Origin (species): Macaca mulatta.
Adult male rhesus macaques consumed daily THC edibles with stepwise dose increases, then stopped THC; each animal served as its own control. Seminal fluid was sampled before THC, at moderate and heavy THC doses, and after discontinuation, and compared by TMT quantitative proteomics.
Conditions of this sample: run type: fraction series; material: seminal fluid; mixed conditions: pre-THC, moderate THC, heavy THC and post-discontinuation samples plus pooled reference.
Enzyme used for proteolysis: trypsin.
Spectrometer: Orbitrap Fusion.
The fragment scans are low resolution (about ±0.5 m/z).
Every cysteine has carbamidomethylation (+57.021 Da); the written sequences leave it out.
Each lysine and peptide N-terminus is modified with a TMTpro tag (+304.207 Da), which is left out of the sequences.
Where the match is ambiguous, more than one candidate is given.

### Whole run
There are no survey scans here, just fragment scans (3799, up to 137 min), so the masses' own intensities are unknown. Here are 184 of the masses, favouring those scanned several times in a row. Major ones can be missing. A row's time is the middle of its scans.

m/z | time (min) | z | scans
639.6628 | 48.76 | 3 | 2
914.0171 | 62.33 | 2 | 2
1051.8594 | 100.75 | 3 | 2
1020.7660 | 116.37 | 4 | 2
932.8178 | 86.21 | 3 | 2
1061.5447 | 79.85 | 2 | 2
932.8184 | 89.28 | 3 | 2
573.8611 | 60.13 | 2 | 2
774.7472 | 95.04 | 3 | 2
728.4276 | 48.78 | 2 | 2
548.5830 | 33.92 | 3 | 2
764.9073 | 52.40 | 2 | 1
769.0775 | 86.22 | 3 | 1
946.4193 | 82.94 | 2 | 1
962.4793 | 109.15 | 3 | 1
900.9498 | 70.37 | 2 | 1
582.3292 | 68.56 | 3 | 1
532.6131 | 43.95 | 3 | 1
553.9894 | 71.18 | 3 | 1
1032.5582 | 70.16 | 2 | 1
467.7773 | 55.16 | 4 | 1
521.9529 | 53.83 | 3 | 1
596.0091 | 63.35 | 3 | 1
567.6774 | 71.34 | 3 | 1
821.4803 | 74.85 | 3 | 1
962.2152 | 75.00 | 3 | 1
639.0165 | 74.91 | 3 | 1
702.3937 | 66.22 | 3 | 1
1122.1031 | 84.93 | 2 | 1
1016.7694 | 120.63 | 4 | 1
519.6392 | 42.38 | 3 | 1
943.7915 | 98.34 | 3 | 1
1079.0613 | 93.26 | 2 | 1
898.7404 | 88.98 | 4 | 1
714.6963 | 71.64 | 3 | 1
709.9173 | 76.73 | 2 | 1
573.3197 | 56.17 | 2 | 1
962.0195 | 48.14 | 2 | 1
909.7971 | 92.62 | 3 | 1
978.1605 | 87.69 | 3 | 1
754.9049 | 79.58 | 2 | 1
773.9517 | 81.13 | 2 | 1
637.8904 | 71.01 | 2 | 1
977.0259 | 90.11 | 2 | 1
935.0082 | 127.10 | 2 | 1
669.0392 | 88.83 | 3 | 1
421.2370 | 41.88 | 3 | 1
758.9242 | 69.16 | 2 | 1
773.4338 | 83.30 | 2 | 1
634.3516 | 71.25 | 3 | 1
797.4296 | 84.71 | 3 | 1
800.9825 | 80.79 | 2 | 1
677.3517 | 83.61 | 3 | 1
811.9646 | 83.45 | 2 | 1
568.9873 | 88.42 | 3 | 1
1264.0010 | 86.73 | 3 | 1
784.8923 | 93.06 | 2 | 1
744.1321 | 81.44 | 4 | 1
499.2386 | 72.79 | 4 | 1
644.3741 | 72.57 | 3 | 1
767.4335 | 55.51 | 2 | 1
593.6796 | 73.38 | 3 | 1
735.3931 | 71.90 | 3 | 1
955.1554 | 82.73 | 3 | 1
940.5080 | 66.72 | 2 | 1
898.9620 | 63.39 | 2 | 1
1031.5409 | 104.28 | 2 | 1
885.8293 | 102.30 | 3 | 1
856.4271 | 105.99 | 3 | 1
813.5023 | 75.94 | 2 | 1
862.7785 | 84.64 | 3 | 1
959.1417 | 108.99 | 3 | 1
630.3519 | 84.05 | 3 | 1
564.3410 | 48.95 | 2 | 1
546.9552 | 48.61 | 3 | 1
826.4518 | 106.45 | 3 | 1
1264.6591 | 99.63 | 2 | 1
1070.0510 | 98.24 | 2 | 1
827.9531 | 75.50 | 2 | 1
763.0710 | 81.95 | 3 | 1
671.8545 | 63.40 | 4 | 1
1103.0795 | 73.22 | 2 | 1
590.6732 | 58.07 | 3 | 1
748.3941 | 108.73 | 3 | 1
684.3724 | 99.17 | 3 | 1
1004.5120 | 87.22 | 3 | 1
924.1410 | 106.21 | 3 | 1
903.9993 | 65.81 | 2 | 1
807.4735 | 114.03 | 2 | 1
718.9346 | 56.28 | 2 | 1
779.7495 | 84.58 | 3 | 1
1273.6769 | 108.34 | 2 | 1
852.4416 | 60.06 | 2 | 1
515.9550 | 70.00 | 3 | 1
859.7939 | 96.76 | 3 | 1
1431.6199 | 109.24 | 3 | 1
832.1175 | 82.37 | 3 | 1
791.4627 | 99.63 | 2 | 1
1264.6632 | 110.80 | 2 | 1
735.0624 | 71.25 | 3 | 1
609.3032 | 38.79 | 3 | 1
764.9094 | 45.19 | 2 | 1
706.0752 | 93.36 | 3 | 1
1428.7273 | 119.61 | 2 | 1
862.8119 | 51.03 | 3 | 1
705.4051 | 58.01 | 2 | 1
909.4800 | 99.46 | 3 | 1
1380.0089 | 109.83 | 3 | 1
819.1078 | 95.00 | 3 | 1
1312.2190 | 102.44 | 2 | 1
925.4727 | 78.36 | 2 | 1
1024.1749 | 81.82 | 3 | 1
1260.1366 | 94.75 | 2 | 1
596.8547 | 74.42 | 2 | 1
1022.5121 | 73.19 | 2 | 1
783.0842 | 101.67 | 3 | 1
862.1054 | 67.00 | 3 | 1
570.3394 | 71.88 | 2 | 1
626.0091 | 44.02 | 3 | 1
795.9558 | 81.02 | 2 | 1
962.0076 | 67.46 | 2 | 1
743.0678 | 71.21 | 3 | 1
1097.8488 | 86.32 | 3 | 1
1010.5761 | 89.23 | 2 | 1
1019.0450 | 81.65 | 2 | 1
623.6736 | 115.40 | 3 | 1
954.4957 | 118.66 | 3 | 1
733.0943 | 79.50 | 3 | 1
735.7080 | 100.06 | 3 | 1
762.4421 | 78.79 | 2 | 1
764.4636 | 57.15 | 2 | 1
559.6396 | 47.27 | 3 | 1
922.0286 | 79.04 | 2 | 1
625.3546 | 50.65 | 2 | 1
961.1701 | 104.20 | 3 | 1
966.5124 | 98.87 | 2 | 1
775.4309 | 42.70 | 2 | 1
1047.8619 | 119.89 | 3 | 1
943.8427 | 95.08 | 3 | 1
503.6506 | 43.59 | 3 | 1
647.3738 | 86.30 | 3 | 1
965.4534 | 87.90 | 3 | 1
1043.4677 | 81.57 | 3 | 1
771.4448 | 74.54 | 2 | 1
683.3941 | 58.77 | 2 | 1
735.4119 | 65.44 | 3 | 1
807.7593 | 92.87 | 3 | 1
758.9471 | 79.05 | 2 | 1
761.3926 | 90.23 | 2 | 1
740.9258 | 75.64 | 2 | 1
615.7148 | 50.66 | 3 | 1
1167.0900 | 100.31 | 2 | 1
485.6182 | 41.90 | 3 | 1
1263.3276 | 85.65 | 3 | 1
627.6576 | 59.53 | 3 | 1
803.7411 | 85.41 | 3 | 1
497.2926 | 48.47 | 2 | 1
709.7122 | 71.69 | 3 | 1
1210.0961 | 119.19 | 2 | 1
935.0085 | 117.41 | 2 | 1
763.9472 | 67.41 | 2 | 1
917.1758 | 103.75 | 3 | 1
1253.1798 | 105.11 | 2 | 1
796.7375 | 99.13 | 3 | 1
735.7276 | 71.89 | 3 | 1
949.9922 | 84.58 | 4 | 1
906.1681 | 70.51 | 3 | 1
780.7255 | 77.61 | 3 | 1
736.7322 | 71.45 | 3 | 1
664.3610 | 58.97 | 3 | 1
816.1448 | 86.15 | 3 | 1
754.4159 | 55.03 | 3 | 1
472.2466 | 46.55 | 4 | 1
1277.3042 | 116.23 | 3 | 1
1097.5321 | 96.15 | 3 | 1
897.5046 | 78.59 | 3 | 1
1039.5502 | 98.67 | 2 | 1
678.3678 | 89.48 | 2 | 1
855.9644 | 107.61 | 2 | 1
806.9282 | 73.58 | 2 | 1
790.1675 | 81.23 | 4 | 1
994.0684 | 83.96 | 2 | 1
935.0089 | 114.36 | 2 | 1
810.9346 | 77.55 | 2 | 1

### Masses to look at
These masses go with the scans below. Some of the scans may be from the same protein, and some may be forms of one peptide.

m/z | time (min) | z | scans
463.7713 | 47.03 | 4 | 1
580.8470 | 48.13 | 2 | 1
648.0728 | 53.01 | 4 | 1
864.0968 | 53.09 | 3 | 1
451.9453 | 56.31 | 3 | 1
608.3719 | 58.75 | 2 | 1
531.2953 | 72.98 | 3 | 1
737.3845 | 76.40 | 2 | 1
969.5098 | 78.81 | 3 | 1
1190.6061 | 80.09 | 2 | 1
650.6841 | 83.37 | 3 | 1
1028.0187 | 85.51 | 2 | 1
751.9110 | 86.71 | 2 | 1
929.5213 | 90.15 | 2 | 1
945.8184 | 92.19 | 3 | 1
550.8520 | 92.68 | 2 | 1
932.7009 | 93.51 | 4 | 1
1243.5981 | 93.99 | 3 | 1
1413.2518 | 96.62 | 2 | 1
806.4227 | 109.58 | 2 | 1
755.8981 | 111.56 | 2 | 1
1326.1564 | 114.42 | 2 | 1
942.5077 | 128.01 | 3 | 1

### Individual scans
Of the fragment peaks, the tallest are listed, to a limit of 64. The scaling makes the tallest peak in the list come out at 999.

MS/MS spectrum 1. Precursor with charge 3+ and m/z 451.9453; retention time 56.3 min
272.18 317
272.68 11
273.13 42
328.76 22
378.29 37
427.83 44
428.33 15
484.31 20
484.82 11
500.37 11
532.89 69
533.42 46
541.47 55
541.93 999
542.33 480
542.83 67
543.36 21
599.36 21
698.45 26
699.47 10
Matched peaks: [(272.18, "y(2) +PR"), (500.37, "y(4) +LD"), (599.36, "y(5) +V"), (698.45, "y(6) +V"), (543.36, "b(2) +HT"), (328.76, "b(3)++ +L"), (378.29, "b(4)++ +V"), (427.83, "b(5)++ +V"), (541.93, "b(7)++ +LD"), (532.89, "b(7)-H2O++"), (699.47, "y(6) M+1")]
Candidates, best first: {"HTLVVLDPR": "near certain"}

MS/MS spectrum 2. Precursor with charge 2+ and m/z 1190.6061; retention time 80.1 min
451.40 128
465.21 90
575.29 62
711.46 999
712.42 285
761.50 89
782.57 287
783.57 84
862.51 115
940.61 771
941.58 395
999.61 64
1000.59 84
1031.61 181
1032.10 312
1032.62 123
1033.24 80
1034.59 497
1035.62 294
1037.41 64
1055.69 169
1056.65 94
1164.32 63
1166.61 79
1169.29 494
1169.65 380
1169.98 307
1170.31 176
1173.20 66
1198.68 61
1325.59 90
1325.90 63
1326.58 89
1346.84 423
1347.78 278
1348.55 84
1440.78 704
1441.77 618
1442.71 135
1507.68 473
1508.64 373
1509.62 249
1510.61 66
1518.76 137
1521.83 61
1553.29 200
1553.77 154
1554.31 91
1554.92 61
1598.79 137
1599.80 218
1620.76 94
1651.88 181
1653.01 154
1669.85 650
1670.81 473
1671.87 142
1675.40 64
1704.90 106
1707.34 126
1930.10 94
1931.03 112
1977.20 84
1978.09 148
Matched peaks: [(451.40, "y(1) +K"), (711.46, "y(3) +PY"), (782.57, "y(4) +A"), (940.61, "y(6) +GT"), (1055.69, "y(7) +D"), (1346.84, "y(9) +YQ"), (1518.76, "y(11) +GD"), (575.29, "b(3) +VGN"), (761.50, "b(4) +W"), (862.51, "b(5) +T"), (1034.59, "b(7) +GD"), (1325.59, "b(9) +YQ"), (1440.78, "b(10) +D"), (1598.79, "b(12) +GT"), (1669.85, "b(13) +A"), (1930.10, "b(15) +PY"), (1166.61, "y(8)-NH3"), (1651.88, "b(13)-H2O"), (712.42, "y(3) M+1"), (783.57, "y(4) M+1"), (941.58, "y(6) M+1"), (1035.62, "b(7) M+1"), (1056.65, "y(7) M+1"), (1347.78, "y(9) M+1"), (1441.77, "b(10) M+1"), (1653.01, "b(13)-H2O M+1"), (1670.81, "b(13) M+1"), (1931.03, "b(15) M+1")]
Candidates, best first: {"VGNWTGDYQDGTAPYK": "near certain"}

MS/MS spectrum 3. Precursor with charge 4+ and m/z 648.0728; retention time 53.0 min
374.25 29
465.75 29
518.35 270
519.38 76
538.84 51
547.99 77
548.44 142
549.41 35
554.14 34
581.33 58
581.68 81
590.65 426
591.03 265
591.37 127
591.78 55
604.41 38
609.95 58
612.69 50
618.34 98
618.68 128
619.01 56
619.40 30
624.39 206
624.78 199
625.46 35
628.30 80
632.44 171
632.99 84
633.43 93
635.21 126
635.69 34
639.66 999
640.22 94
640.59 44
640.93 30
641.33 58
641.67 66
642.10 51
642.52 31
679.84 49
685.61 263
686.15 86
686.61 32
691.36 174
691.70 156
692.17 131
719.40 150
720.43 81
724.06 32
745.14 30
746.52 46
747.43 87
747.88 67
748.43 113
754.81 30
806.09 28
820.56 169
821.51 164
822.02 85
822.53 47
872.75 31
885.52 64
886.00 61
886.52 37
Matched peaks: [(518.35, "y(4)"), (632.44, "y(5) +N"), (719.40, "y(6) +S"), (820.56, "y(7) +T"), (747.43, "b(4)"), (747.88, "b(11)++"), (885.52, "b(13)++ +FQ"), (590.65, "b(13)+++"), (691.70, "b(16)+++ or y(12)++"), (519.38, "y(4) M+1"), (720.43, "y(6) M+1")]
Candidates, best first: {"QENAVSHHTGEFQTSNPVFR": "near certain"}

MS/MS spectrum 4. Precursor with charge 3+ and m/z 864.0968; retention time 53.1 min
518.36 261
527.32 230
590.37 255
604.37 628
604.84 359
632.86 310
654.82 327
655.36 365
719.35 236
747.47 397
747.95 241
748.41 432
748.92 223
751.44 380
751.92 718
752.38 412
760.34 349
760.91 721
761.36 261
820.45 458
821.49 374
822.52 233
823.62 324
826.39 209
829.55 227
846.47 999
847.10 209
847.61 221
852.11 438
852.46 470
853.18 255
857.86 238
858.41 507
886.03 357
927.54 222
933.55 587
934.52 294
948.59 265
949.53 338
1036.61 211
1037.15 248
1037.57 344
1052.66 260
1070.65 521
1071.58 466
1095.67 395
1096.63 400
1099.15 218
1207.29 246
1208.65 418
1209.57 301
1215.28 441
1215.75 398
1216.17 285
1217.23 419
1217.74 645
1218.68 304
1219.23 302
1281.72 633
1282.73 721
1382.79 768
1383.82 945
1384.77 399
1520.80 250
Matched peaks: [(518.36, "y(4)"), (719.35, "y(6) +SN"), (820.45, "y(7) +T"), (948.59, "y(8) +Q"), (1095.67, "y(9) +F"), (1281.72, "y(11) +GE"), (1382.79, "y(12) +T"), (760.34, "y(13)++ +H"), (747.47, "b(4)"), (846.47, "b(5) +V"), (933.55, "b(6) +S"), (1070.65, "b(7) +H"), (747.95, "b(11)++"), (1036.61, "b(16)++"), (1052.66, "b(7)-H2O"), (857.86, "parent-H2O+++"), (934.52, "b(6) M+1")]
Candidates, best first: {"QENAVSHHTGEFQTSNPVFR at M+1": "likely", "QENAVSHHTGEFQ(deam)TSNPVFR": "long shot"}

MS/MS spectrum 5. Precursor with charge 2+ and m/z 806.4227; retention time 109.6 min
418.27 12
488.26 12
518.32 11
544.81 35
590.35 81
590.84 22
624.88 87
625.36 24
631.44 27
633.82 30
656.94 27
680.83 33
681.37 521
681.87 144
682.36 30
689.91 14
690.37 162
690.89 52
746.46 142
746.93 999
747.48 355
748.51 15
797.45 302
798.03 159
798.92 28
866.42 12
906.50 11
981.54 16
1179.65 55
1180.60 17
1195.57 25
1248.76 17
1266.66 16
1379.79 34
Matched peaks: [(631.44, "b(3) +NVL"), (746.46, "b(4) +D"), (906.50, "b(5) +C"), (1179.65, "b(7) +CI"), (1266.66, "b(8) +S"), (1379.79, "b(9) +L"), (1248.76, "b(8)-H2O"), (797.45, "parent-H2O++"), (1180.60, "b(7) M+1")]
Candidates, best first: {"NVLDCCISLLT": "near certain"}

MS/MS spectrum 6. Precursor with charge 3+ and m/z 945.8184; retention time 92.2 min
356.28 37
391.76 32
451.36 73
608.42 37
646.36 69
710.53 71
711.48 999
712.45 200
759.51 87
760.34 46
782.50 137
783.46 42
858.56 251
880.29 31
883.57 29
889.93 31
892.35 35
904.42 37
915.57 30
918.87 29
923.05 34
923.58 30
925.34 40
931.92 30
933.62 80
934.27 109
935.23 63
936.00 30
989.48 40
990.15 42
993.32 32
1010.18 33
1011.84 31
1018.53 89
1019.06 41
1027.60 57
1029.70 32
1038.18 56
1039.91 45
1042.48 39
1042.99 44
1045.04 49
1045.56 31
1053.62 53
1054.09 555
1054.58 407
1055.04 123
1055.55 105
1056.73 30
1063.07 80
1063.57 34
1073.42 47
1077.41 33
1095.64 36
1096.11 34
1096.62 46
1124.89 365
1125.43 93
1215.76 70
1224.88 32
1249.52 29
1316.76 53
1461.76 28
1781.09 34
Relative to scan 2, the neutral mass is about 455.24 Da heavier. Shared peaks include that scan's y(1), y(3) and y(4).
Matched peaks: [(451.36, "y(1) +K"), (711.48, "y(3) +PY"), (356.28, "y(3)++"), (782.50, "y(4) +A"), (391.76, "y(4)++"), (883.57, "y(5) +T"), (989.48, "y(15)++"), (1095.64, "y(17)++ +LV"), (646.36, "b(4)"), (759.51, "b(5) +L"), (858.56, "b(6) +V"), (915.57, "b(7) +G"), (1029.70, "b(8) +N"), (1215.76, "b(9) +W"), (1316.76, "b(10) +T"), (1027.60, "b(17)++"), (1063.07, "b(18)++ +A"), (923.58, "y(6)-NH3"), (1018.53, "b(17)-H2O++"), (1054.09, "b(18)-H2O++"), (712.45, "y(3) M+1"), (783.46, "y(4) M+1")]
Candidates, best first: {"GQGVLVGNWTGDYQ(deam)DGTAPYK": "very likely"}

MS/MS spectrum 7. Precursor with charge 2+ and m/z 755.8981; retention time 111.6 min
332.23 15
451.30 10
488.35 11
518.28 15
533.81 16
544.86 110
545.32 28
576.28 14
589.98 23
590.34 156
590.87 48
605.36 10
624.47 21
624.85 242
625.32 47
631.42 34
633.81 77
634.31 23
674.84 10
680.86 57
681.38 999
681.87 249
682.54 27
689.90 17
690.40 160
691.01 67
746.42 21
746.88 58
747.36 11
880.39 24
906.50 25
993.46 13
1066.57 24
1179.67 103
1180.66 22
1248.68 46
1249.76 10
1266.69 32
Against scan 5, the neutral mass is about 101.05 Da lighter. Shared peaks include scan 5's b(3), b(4), b(5), b(7) and b(8).
Matched peaks: [(332.23, "y(3) +SLL"), (880.39, "y(7)"), (631.42, "b(3) +NVL"), (746.42, "b(4) +D"), (906.50, "b(5) +C"), (1066.57, "b(6) +C"), (1179.67, "b(7) +I"), (1266.69, "b(8) +S"), (1248.68, "b(8)-H2O"), (746.88, "parent-H2O++"), (1180.66, "b(7) M+1")]
Candidates, best first: {"NVLDCCISLL": "very likely"}

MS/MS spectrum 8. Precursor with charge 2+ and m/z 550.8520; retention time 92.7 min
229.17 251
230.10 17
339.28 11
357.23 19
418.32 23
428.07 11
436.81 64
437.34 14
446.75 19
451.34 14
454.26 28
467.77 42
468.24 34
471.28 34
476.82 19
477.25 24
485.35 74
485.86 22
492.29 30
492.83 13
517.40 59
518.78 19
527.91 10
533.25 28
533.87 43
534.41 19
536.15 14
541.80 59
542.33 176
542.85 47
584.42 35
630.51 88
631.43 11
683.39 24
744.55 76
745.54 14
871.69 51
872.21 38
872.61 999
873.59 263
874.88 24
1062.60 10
Matched peaks: [(229.17, "y(2) +PL"), (357.23, "y(3) +Q"), (471.28, "y(4) +N"), (584.42, "y(5) +L"), (683.39, "y(6) +V"), (418.32, "b(1) +L"), (517.40, "b(2) +V"), (630.51, "b(3) +L"), (744.55, "b(4) +N"), (872.61, "b(5) +Q"), (454.26, "y(4)-NH3"), (541.80, "parent-H2O++"), (631.43, "b(3) M+1"), (745.54, "b(4) M+1"), (873.59, "b(5) M+1")]
Candidates, best first: {"LVLNQPL": "near certain"}

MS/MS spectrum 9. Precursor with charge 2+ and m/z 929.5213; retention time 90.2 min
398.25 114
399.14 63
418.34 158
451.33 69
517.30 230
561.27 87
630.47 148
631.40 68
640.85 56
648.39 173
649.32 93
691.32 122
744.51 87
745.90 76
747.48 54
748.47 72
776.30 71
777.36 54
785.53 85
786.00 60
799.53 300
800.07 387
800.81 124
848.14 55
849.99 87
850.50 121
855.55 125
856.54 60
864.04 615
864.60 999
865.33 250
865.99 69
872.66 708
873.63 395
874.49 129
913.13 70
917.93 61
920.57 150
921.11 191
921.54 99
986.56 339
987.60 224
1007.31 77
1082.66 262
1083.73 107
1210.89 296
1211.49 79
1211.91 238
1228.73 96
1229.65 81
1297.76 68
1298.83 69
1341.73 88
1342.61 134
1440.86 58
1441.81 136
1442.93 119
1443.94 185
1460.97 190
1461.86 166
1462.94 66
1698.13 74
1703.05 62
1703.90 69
Compared with scan 8, this peptide measures about 757.34 Da heavier. Recurring here: that scan's b(1), b(2), b(3), b(4) and b(5). Moved by the same mass: scan 8's y(2) to 986.56 (y(8) here), y(4) to 1228.73 (y(10) here), y(5) to 1341.73 (y(11) here), y(6) to 1440.86 (y(12) here).
Matched peaks: [(398.25, "y(3) +HEL"), (561.27, "y(4) +Y"), (648.39, "y(5) +S"), (776.30, "y(6) +Q"), (986.56, "y(8) +PL"), (1228.73, "y(10) +NQ"), (1341.73, "y(11) +L"), (1440.86, "y(12) +V"), (418.34, "b(1) +L"), (517.30, "b(2) +V"), (630.47, "b(3) +L"), (744.51, "b(4) +N"), (872.66, "b(5) +Q"), (1082.66, "b(7) +PL"), (1210.89, "b(8) +Q"), (1297.76, "b(9) +S"), (1460.97, "b(10) +Y"), (799.53, "b(11)++ +H"), (864.04, "b(12)++ +E"), (1211.49, "y(10)-NH3"), (855.55, "b(5)-NH3"), (1443.94, "b(10)-NH3"), (920.57, "parent-H2O++"), (631.40, "b(3) M+1"), (649.32, "y(5) M+1"), (856.54, "b(5)-NH3 M+1"), (873.63, "b(5) M+1"), (987.60, "y(8) M+1"), (1083.73, "b(7) M+1"), (1229.65, "y(10) M+1"), (1298.83, "b(9) M+1"), (1461.86, "b(10) M+1")]
Candidates, best first: {"LVLNQPLQSYHEL": "near certain"}

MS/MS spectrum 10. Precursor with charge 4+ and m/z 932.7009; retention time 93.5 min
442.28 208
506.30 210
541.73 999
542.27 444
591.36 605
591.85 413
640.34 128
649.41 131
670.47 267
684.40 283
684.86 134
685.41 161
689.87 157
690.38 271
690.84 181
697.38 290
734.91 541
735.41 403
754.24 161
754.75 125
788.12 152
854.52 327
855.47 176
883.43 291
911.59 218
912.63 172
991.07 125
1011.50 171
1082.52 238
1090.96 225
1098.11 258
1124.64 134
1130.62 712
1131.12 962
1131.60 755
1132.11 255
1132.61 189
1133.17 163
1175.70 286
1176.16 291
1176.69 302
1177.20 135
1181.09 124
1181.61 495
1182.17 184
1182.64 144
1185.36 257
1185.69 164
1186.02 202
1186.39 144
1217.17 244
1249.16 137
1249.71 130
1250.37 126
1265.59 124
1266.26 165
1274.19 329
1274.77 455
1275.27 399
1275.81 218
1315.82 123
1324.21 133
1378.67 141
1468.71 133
Matched peaks: [(670.47, "y(6)"), (854.52, "y(8) +PS"), (911.59, "y(9) +G"), (1378.67, "y(12) +FCC"), (689.87, "y(12)++"), (1130.62, "y(20)++"), (754.24, "y(20)+++"), (1181.09, "y(21)++ +T"), (1274.19, "y(23)++ +DA"), (640.34, "b(3) +GYD"), (697.38, "b(4) +G"), (883.43, "b(5) +W"), (1011.50, "b(6) +Q"), (1082.52, "b(7) +A"), (541.73, "b(7)++"), (1181.61, "b(8) +V"), (591.36, "b(8)++"), (1468.71, "b(11) +DAT"), (734.91, "b(11)++"), (1175.70, "b(19)++"), (1249.16, "b(20)++ +F"), (442.28, "y(4)-H2O or b(5)++")]
Candidates, best first: {"GYDGWQAVDATPQERSQGVFCCGPSPLTAIR": "very likely"}

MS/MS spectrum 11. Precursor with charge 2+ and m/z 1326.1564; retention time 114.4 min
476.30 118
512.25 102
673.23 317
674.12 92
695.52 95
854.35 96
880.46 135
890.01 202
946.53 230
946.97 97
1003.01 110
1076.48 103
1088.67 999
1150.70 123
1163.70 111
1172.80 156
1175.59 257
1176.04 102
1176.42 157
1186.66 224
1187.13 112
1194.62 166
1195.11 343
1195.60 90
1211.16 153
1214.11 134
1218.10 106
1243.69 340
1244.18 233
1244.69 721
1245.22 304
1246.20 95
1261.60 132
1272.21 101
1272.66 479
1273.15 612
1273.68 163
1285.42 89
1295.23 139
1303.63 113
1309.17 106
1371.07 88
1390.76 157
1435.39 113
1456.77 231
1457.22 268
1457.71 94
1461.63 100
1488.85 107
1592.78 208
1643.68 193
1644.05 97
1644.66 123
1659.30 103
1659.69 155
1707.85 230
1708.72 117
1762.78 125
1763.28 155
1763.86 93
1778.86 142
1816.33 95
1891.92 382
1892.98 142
Matched peaks: [(476.30, "y(4)"), (1261.60, "y(12)"), (1488.85, "y(14) +VQ"), (695.52, "b(3) +ENF"), (1076.48, "b(6) +LHM"), (1163.70, "b(7) +S"), (1390.76, "b(9) +VQ"), (1592.78, "b(11) +SD"), (1707.85, "b(12) +D"), (1778.86, "b(13) +A"), (890.01, "b(13)++"), (1891.92, "b(14) +L"), (946.53, "b(14)++"), (1088.67, "b(17)++ +LGN"), (1186.66, "b(19)++ +PV"), (1243.69, "b(20)++ +N"), (1244.69, "b(8)-H2O"), (1708.72, "b(12) M+1"), (1892.98, "b(14) M+1")]
Candidates, best first: {"ENFLHMSVQSDDALLGNPVNF": "near certain"}

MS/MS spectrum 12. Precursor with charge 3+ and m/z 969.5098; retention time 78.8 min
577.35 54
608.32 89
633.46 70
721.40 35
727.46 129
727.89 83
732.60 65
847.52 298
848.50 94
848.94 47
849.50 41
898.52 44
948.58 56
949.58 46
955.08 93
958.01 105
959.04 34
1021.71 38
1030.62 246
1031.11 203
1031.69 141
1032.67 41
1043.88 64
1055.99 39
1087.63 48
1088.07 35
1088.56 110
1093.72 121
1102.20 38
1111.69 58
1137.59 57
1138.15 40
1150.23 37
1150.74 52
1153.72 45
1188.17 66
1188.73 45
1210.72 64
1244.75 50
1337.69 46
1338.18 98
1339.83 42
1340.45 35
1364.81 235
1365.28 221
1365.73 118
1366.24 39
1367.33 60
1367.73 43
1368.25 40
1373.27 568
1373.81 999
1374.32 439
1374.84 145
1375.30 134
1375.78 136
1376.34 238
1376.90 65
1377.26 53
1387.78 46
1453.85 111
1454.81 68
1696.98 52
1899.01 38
Matched peaks: [(608.32, "y(5)"), (721.40, "y(6) +I"), (1153.72, "y(7) +K"), (577.35, "y(7)++"), (1339.83, "y(9) +GE"), (1696.98, "y(12) +NEN"), (848.94, "y(12)++"), (898.52, "y(13)++ +V"), (1030.62, "y(15)++ +TY"), (1088.07, "y(16)++ +D"), (1137.59, "y(17)++ +V"), (1188.17, "y(18)++ +T"), (1244.75, "y(19)++ +L"), (633.46, "b(3) +NLT"), (732.60, "b(4) +V"), (847.52, "b(5) +D"), (948.58, "b(6) +T"), (1111.69, "b(7) +Y"), (1210.72, "b(8) +V"), (1150.23, "b(15)++"), (1021.71, "y(15)-H2O++"), (727.46, "y(10)++ or b(10)++"), (1093.72, "b(14)++ or b(7)-H2O"), (1453.85, "y(10) or b(10)"), (848.50, "b(5) M+1")]
Candidates, best first: {"NLTVDTYVNENGEKITNMSR": "near certain"}

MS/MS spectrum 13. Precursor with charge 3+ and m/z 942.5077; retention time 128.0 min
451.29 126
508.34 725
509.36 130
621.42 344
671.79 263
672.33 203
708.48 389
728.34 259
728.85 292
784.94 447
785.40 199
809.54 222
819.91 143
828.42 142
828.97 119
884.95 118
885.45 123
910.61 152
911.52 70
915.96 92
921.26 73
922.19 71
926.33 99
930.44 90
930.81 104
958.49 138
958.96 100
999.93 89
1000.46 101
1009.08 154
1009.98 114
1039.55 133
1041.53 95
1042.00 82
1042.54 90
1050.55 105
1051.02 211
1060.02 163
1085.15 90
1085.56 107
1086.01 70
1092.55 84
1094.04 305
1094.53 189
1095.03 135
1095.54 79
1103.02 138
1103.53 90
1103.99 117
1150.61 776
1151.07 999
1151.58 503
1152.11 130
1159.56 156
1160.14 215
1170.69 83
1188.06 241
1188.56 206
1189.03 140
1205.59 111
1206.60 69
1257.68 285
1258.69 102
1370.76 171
Matched peaks: [(451.29, "y(1) +K"), (508.34, "y(2) +G"), (621.42, "y(3) +I"), (708.48, "y(4) +S"), (809.54, "y(5) +T"), (910.61, "y(6) +T"), (1039.55, "y(7) +E"), (1170.69, "y(8) +M"), (1257.68, "y(9) +S"), (1370.76, "y(10) +I"), (1092.55, "b(7)"), (1205.59, "b(8) +L"), (728.85, "b(10)++ +HI"), (784.94, "b(11)++ +I"), (828.42, "b(12)++ +S"), (958.49, "b(14)++ +ME"), (1009.08, "b(15)++ +T"), (1060.02, "b(16)++ +T"), (1103.02, "b(17)++ +S"), (1159.56, "b(18)++ +I"), (1188.06, "b(19)++ +G"), (884.95, "b(13)-H2O++"), (1050.55, "b(16)-H2O++"), (1094.04, "b(17)-H2O++"), (1150.61, "b(18)-H2O++"), (509.36, "y(2) M+1"), (911.52, "y(6) M+1"), (1206.60, "b(8) M+1"), (1258.69, "y(9) M+1")]
Candidates, best first: {"MVNGQEELHIISMETTSIGK": "near certain"}

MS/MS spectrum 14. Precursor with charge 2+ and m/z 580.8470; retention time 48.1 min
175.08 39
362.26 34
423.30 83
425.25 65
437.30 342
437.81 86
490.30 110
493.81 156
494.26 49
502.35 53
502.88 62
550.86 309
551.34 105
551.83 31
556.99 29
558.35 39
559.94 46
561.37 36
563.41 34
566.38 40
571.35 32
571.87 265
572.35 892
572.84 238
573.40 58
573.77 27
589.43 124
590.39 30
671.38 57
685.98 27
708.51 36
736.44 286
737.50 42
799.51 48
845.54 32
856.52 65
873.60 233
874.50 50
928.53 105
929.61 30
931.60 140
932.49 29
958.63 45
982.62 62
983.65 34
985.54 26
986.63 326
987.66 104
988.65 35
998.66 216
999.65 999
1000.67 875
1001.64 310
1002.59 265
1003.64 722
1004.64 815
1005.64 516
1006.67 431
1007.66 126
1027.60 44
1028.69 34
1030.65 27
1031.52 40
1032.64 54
Matched peaks: [(175.08, "y(1) +R"), (425.25, "y(3) +HL"), (572.35, "y(4) +F"), (671.38, "y(5) +V"), (799.51, "y(6) +Q"), (362.26, "b(1) +G"), (490.30, "b(2) +Q"), (589.43, "b(3) +V"), (736.44, "b(4) +F"), (873.60, "b(5) +H"), (437.30, "b(5)++"), (986.63, "b(6) +L"), (493.81, "b(6)++"), (571.35, "b(3)-H2O"), (856.52, "b(5)-NH3"), (561.37, "a(3)"), (708.51, "a(4)"), (845.54, "a(5)"), (958.63, "a(6)"), (571.87, "parent-H2O++"), (590.39, "b(3) M+1"), (737.50, "b(4) M+1"), (874.50, "b(5) M+1"), (987.66, "b(6) M+1")]
Candidates, best first: {"GQVFHLR": "near certain"}

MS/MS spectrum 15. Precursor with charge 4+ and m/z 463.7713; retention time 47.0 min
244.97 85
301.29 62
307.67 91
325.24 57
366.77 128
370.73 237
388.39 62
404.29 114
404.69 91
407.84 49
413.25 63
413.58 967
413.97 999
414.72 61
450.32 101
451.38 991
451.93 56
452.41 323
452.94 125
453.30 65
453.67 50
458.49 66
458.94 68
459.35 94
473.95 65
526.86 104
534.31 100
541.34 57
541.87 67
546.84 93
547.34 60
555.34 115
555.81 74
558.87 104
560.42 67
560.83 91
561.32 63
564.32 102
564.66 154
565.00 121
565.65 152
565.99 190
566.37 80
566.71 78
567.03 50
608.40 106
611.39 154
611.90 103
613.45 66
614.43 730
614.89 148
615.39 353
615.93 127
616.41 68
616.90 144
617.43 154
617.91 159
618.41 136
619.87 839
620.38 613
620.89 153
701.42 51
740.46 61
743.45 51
Matched peaks: [(451.38, "y(1) +K"), (614.43, "y(2) +Y"), (743.45, "y(3) +E"), (560.83, "y(6)++ +ITY"), (617.43, "b(2) +RR"), (366.77, "b(3)++ +D"), (473.95, "b(5)++ +IT"), (555.34, "b(6)++ +Y"), (619.87, "b(7)++ +E"), (413.97, "b(7)+++"), (701.42, "b(8)++ +Y")]
Candidates, best first: {"RRDITYEYK": "toss-up"}

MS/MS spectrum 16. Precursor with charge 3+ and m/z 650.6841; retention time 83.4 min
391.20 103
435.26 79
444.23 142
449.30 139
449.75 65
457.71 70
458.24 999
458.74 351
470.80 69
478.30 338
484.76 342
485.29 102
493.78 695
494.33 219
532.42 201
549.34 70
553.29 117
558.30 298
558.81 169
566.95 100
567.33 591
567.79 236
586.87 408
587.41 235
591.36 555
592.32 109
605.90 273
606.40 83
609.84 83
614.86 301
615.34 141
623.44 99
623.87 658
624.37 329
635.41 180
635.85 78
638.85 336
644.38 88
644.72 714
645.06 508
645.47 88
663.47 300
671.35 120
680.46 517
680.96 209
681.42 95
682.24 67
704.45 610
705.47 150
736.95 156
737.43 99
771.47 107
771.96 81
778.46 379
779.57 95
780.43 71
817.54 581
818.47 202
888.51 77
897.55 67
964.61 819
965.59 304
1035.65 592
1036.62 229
Matched peaks: [(391.20, "y(3) +SER"), (478.30, "y(4) +S"), (591.36, "y(5) +L"), (704.45, "y(6) +L"), (817.54, "y(7) +L"), (964.61, "y(8) +F"), (1035.65, "y(9) +A"), (586.87, "y(10)++ +H"), (644.38, "y(11)++ +D"), (532.42, "b(2) +QV"), (663.47, "b(3) +M"), (778.46, "b(4) +D"), (458.24, "b(5)++ +H"), (493.78, "b(6)++ +A"), (567.33, "b(7)++ +F"), (623.87, "b(8)++ +L"), (680.46, "b(9)++ +L"), (736.95, "b(10)++ +L"), (888.51, "b(13)++ +SSE"), (897.55, "b(5)-H2O"), (558.30, "b(7)-H2O++"), (771.47, "b(11)-H2O++"), (635.41, "a(3) or y(11)-H2O++"), (592.32, "y(5) M+1"), (705.47, "y(6) M+1"), (779.57, "b(4) M+1"), (818.47, "y(7) M+1"), (965.59, "y(8) M+1"), (1036.62, "y(9) M+1")]
Candidates, best first: {"QVMDHAFLLLSSER": "near certain"}

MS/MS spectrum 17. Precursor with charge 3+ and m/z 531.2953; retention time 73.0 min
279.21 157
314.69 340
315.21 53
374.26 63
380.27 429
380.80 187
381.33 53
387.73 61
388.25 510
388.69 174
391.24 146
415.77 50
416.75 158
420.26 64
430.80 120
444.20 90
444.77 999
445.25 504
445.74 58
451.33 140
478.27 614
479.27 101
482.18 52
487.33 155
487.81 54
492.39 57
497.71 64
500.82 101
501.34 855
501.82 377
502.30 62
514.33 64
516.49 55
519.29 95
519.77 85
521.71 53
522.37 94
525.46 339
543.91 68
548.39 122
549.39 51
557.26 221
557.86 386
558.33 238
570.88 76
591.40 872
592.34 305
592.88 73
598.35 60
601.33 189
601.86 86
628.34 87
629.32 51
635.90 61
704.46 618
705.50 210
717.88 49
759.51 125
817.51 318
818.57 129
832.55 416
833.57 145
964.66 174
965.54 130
Relative to scan 16, this peptide measures about 358.17 Da lighter. Shared peaks include that scan's y(3), y(4), y(5), y(6), y(7) and y(8). Moved by the same mass, divided by the ion's charge: that scan's b(4) to 420.26 (b(1) here), b(5)++ to 279.21 (b(2)++ here), b(6)++ to 314.69 (b(3)++ here), b(7)++ to 388.25 (b(4)++ here), b(8)++ to 444.77 (b(5)++ here).
Matched peaks: [(391.24, "y(3) +SER"), (478.27, "y(4) +S"), (591.40, "y(5) +L"), (704.46, "y(6) +L"), (817.51, "y(7) +L"), (964.66, "y(8) +F"), (420.26, "b(1) +D"), (557.26, "b(2) +H"), (279.21, "b(2)++"), (628.34, "b(3) +A"), (314.69, "b(3)++"), (388.25, "b(4)++ +F"), (444.77, "b(5)++ +L"), (501.34, "b(6)++ +L"), (557.86, "b(7)++ +L"), (601.33, "b(8)++ +S"), (374.26, "y(3)-NH3"), (492.39, "b(6)-H2O++"), (635.90, "b(9)-H2O++"), (525.46, "parent-H2O+++"), (479.27, "y(4) M+1"), (592.34, "y(5) M+1"), (705.50, "y(6) M+1"), (818.57, "y(7) M+1"), (965.54, "y(8) M+1")]
Candidates, best first: {"DHAFLLLSSER": "near certain"}

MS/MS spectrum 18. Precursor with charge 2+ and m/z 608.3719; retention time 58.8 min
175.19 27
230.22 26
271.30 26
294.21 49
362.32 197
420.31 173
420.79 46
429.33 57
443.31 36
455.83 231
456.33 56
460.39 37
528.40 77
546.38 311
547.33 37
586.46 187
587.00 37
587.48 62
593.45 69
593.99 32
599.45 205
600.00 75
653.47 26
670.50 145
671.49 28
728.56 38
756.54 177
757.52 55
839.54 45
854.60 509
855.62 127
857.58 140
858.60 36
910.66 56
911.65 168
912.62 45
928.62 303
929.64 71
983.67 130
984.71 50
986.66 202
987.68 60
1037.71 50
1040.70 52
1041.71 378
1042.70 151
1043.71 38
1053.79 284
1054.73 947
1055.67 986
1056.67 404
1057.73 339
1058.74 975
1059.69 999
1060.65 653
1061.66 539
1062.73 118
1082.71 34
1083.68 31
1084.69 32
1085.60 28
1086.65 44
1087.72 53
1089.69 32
Matched peaks: [(175.19, "y(1) +R"), (460.39, "y(4) +TAI"), (670.50, "y(6) +PL"), (854.60, "y(8) +PS"), (362.32, "b(1) +G"), (546.38, "b(3) +PS"), (756.54, "b(5) +PL"), (857.58, "b(6) +T"), (928.62, "b(7) +A"), (1041.71, "b(8) +I"), (271.30, "y(2)-NH3"), (443.31, "y(4)-NH3"), (653.47, "y(6)-NH3"), (528.40, "b(3)-H2O"), (839.54, "b(6)-H2O"), (910.66, "b(7)-H2O"), (728.56, "a(5)"), (599.45, "parent-H2O++"), (547.33, "b(3) M+1"), (671.49, "y(6) M+1"), (855.62, "y(8) M+1"), (858.60, "b(6) M+1"), (929.64, "b(7) M+1"), (1042.70, "b(8) M+1")]
Candidates, best first: {"GPSPLTAIR": "near certain"}

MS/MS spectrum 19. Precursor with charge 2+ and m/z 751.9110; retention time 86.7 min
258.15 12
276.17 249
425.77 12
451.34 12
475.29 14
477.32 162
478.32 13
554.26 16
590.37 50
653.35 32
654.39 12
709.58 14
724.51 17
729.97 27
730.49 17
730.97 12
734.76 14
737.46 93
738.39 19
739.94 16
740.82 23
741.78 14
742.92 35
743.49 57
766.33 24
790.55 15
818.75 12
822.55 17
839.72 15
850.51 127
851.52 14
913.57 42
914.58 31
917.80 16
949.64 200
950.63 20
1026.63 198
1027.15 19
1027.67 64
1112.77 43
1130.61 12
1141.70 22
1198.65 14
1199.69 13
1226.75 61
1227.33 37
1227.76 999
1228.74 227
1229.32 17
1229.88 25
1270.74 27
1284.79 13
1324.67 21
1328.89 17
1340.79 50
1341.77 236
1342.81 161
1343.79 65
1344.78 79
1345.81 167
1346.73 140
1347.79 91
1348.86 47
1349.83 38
Matched peaks: [(276.17, "y(2) +TR"), (554.26, "y(4) +YD"), (653.35, "y(5) +V"), (766.33, "y(6) +I"), (913.57, "y(7) +F"), (1026.63, "y(8) +I"), (1141.70, "y(9) +D"), (477.32, "b(2) +GD"), (590.37, "b(3) +I"), (737.46, "b(4) +F"), (850.51, "b(5) +I"), (949.64, "b(6) +V"), (1112.77, "b(7) +Y"), (1227.76, "b(8) +D"), (742.92, "parent-H2O++"), (478.32, "b(2) M+1"), (654.39, "y(5) M+1"), (738.39, "b(4) M+1"), (851.52, "b(5) M+1"), (914.58, "y(7) M+1"), (950.63, "b(6) M+1"), (1228.74, "b(8) M+1")]
Candidates, best first: {"GDIFIVYDTR": "near certain"}

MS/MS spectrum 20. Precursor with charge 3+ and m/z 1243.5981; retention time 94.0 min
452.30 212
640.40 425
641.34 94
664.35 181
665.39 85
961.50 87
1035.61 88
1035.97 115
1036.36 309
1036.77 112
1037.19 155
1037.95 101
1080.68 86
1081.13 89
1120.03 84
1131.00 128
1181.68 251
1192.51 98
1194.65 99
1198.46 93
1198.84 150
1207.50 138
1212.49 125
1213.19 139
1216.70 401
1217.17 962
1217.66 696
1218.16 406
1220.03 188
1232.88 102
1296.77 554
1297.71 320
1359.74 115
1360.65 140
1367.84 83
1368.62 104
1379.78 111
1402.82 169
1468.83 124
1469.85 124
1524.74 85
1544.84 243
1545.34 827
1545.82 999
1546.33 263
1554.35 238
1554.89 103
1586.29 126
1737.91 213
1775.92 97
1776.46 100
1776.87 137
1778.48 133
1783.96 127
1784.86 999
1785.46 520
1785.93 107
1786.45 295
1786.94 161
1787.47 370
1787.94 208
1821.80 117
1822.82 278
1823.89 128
Matched peaks: [(1131.00, "y(20)++"), (1217.17, "y(22)++ +AT"), (1359.74, "y(25)++ +AVD"), (1545.34, "y(28)++ +GWQ"), (640.40, "b(3) +GYD"), (1296.77, "b(9)"), (1367.84, "b(10) +A"), (1468.83, "b(11) +T"), (1360.65, "y(12)-H2O"), (1181.68, "b(8) or y(21)++"), (641.34, "b(3) M+1"), (1297.71, "b(9) M+1"), (1469.85, "b(11) M+1")]
Candidates, best first: {"GYDGWQAVDATPQ(deam)ERSQGVFCCGPSPLTAIR": "long shot", "GYDGWQAVDATPQERSQGVFCCGPSPLTAIR at M+1": "long shot", "GYDGWQAVDATPQERSQ(deam)GVFCCGPSPLTAIR": "long shot"}

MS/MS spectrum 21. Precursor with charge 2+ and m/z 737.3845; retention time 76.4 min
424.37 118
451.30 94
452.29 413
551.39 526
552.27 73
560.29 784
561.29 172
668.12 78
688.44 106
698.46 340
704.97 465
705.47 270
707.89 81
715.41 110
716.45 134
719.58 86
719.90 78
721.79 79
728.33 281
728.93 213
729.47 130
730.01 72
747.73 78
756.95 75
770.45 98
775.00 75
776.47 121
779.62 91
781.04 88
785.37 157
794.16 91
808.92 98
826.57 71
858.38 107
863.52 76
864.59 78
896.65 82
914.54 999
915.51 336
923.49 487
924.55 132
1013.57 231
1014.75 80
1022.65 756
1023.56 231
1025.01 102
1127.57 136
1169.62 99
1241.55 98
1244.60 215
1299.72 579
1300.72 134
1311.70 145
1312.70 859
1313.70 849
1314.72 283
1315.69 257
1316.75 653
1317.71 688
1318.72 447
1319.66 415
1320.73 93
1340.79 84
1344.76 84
Matched peaks: [(560.29, "y(5)"), (776.47, "y(7) +SE"), (923.49, "y(8) +F"), (1022.65, "y(9) +V"), (452.29, "b(1) +F"), (551.39, "b(2) +V"), (698.46, "b(3) +F"), (785.37, "b(4) +S"), (914.54, "b(5) +E"), (1013.57, "b(6) +V"), (1127.57, "b(7) +N"), (1299.72, "b(9) +GD"), (424.37, "a(1)"), (728.33, "parent-H2O++"), (552.27, "b(2) M+1"), (561.29, "y(5) M+1"), (915.51, "b(5) M+1"), (924.55, "y(8) M+1"), (1014.75, "b(6) M+1"), (1023.56, "y(9) M+1"), (1300.72, "b(9) M+1")]
Candidates, best first: {"FVFSEVNGDR": "near certain"}

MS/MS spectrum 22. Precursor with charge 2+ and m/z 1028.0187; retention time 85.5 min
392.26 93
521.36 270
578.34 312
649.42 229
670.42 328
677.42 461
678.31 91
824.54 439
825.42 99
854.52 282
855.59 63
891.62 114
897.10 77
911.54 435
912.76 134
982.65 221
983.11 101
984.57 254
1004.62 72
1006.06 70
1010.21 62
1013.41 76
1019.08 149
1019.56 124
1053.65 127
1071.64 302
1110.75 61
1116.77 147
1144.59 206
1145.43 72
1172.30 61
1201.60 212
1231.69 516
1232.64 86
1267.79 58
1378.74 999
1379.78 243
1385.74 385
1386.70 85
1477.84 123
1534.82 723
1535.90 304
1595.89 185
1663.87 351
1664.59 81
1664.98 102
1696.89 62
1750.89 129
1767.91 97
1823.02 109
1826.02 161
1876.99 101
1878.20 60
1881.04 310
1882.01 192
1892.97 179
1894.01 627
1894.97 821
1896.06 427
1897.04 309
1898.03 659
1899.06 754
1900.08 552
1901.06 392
Relative to scan 18, this peptide measures about 839.29 Da heavier. Shared peaks include that scan's y(6) and y(8). Moved by the same mass: that scan's b(1) to 1201.60 (b(8) here), b(3) to 1385.74 (b(10) here), b(5) to 1595.89 (b(12) here), b(6) to 1696.89 (b(13) here), b(7) to 1767.91 (b(14) here).
Matched peaks: [(670.42, "y(6)"), (854.52, "y(8) +PS"), (911.54, "y(9) +G"), (1071.64, "y(10) +C"), (1231.69, "y(11) +C"), (1378.74, "y(12) +F"), (1477.84, "y(13) +V"), (1534.82, "y(14) +G"), (1663.87, "y(15) +Q(deam)"), (392.26, "b(1) +S"), (521.36, "b(2) +Q(deam)"), (578.34, "b(3) +G"), (677.42, "b(4) +V"), (824.54, "b(5) +F"), (984.57, "b(6) +C"), (1144.59, "b(7) +C"), (1201.60, "b(8) +G"), (1385.74, "b(10) +PS"), (1595.89, "b(12) +PL"), (1696.89, "b(13) +T"), (1767.91, "b(14) +A"), (1881.04, "b(15) +I"), (1053.65, "y(10)-H2O"), (1750.89, "b(14)-NH3"), (649.42, "a(4)"), (1019.08, "parent-H2O++"), (678.31, "b(4) M+1"), (825.42, "b(5) M+1"), (855.59, "y(8) M+1"), (1145.43, "b(7) M+1"), (1232.64, "y(11) M+1"), (1379.78, "y(12) M+1"), (1386.70, "b(10) M+1"), (1535.90, "y(14) M+1"), (1882.01, "b(15) M+1")]
Candidates, best first: {"SQ(deam)GVFCCGPSPLTAIR": "near certain"}

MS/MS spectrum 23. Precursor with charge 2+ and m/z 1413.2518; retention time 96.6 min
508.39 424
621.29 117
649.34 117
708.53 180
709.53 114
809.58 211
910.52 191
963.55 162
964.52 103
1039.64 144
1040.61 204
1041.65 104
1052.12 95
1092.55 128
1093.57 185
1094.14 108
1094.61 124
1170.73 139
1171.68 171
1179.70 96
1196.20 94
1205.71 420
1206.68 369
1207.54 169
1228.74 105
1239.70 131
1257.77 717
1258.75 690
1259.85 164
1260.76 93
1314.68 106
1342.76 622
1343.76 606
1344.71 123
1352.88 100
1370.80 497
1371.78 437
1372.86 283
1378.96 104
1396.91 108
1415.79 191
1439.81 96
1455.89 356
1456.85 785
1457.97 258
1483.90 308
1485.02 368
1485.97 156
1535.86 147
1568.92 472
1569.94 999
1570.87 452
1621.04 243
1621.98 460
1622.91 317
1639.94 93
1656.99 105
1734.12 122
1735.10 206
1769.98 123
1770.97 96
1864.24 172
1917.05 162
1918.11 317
The same neutral mass as scan 13, at another charge, but 31 min earlier. The peaks in common include scan 13's y(2), y(4), y(5), y(6), y(7), y(8), y(9) and y(10).
Matched peaks: [(508.39, "y(2) +GK"), (708.53, "y(4) +SI"), (809.58, "y(5) +T"), (910.52, "y(6) +T"), (1039.64, "y(7) +E"), (1170.73, "y(8) +M"), (1257.77, "y(9) +S"), (1370.80, "y(10) +I"), (1483.90, "y(11) +I"), (1621.04, "y(12) +H"), (1734.12, "y(13) +L"), (649.34, "b(3) +MVN"), (963.55, "b(6) +GQE"), (1092.55, "b(7) +E"), (1205.71, "b(8) +L"), (1342.76, "b(9) +H"), (1455.89, "b(10) +I"), (1568.92, "b(11) +I"), (1239.70, "y(9)-H2O"), (1352.88, "y(10)-H2O"), (1769.98, "b(13)-NH3"), (1314.68, "a(9)"), (964.52, "b(6) M+1"), (1206.68, "b(8) M+1"), (1258.75, "y(9) M+1"), (1343.76, "b(9) M+1"), (1371.78, "y(10) M+1"), (1770.97, "b(13)-NH3 M+1")]
Candidates, best first: {"MVNGQEELHIISMETTSIGK": "near certain"}

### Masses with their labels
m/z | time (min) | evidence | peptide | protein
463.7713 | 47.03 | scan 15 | RRDITYEYK (uncertain) | TGM4, if the peptide is right
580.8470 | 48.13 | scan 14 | GQVFHLR | TGM4
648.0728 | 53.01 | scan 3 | QENAVSHHTGEFQTSNPVFR | TGM4
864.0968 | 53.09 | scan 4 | QENAVSHHTGEFQTSNPVFR at M+1 (uncertain) | TGM4
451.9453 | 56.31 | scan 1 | HTLVVLDPR | TGM4
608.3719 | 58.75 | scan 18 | GPSPLTAIR | TGM4
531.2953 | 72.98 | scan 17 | DHAFLLLSSER | TGM4
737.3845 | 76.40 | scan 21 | FVFSEVNGDR | TGM4
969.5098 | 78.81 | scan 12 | NLTVDTYVNENGEKITNMSR | TGM4
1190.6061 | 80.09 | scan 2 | VGNWTGDYQDGTAPYK | TGM4
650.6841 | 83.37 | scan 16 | QVMDHAFLLLSSER | TGM4
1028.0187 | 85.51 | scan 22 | SQ(deam)GVFCCGPSPLTAIR | TGM4
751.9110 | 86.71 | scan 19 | GDIFIVYDTR | TGM4
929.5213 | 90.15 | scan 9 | LVLNQPLQSYHEL | TGM4
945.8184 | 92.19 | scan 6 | GQGVLVGNWTGDYQ(deam)DGTAPYK | TGM4
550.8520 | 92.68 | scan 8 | LVLNQPL | TGM4
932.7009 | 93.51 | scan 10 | GYDGWQAVDATPQERSQGVFCCGPSPLTAIR | TGM4
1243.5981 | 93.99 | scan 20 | GYDGWQAVDATPQ(deam)ERSQGVFCCGPSPLTAIR (only a guess) | TGM4, if the peptide is right
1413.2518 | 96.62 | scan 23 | MVNGQEELHIISMETTSIGK | TGM4
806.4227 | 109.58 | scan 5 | NVLDCCISLLT | TGM4
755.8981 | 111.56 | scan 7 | NVLDCCISLL | TGM4
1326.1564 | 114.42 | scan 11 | ENFLHMSVQSDDALLGNPVNF | TGM4
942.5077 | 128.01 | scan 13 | MVNGQEELHIISMETTSIGK | TGM4

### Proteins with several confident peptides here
- Scans 1, 2, 3, 4, 5, 6, 7, 8, 9, 10, 11, 12, 13, 14, 16, 17, 18, 19, 21, 22 and 23: 19 peptides of Protein-glutamine gamma-glutamyltransferase 4 (TGM4, A0A5F8AHV0). These scans cover residues 18-37, 39-58, 73-81, 187-197, 225-245, 301-320, 342-372, 374-393, 400-419, 449-462 and 470-490 of its 684 residues. Scans 15 and 20 may belong here too.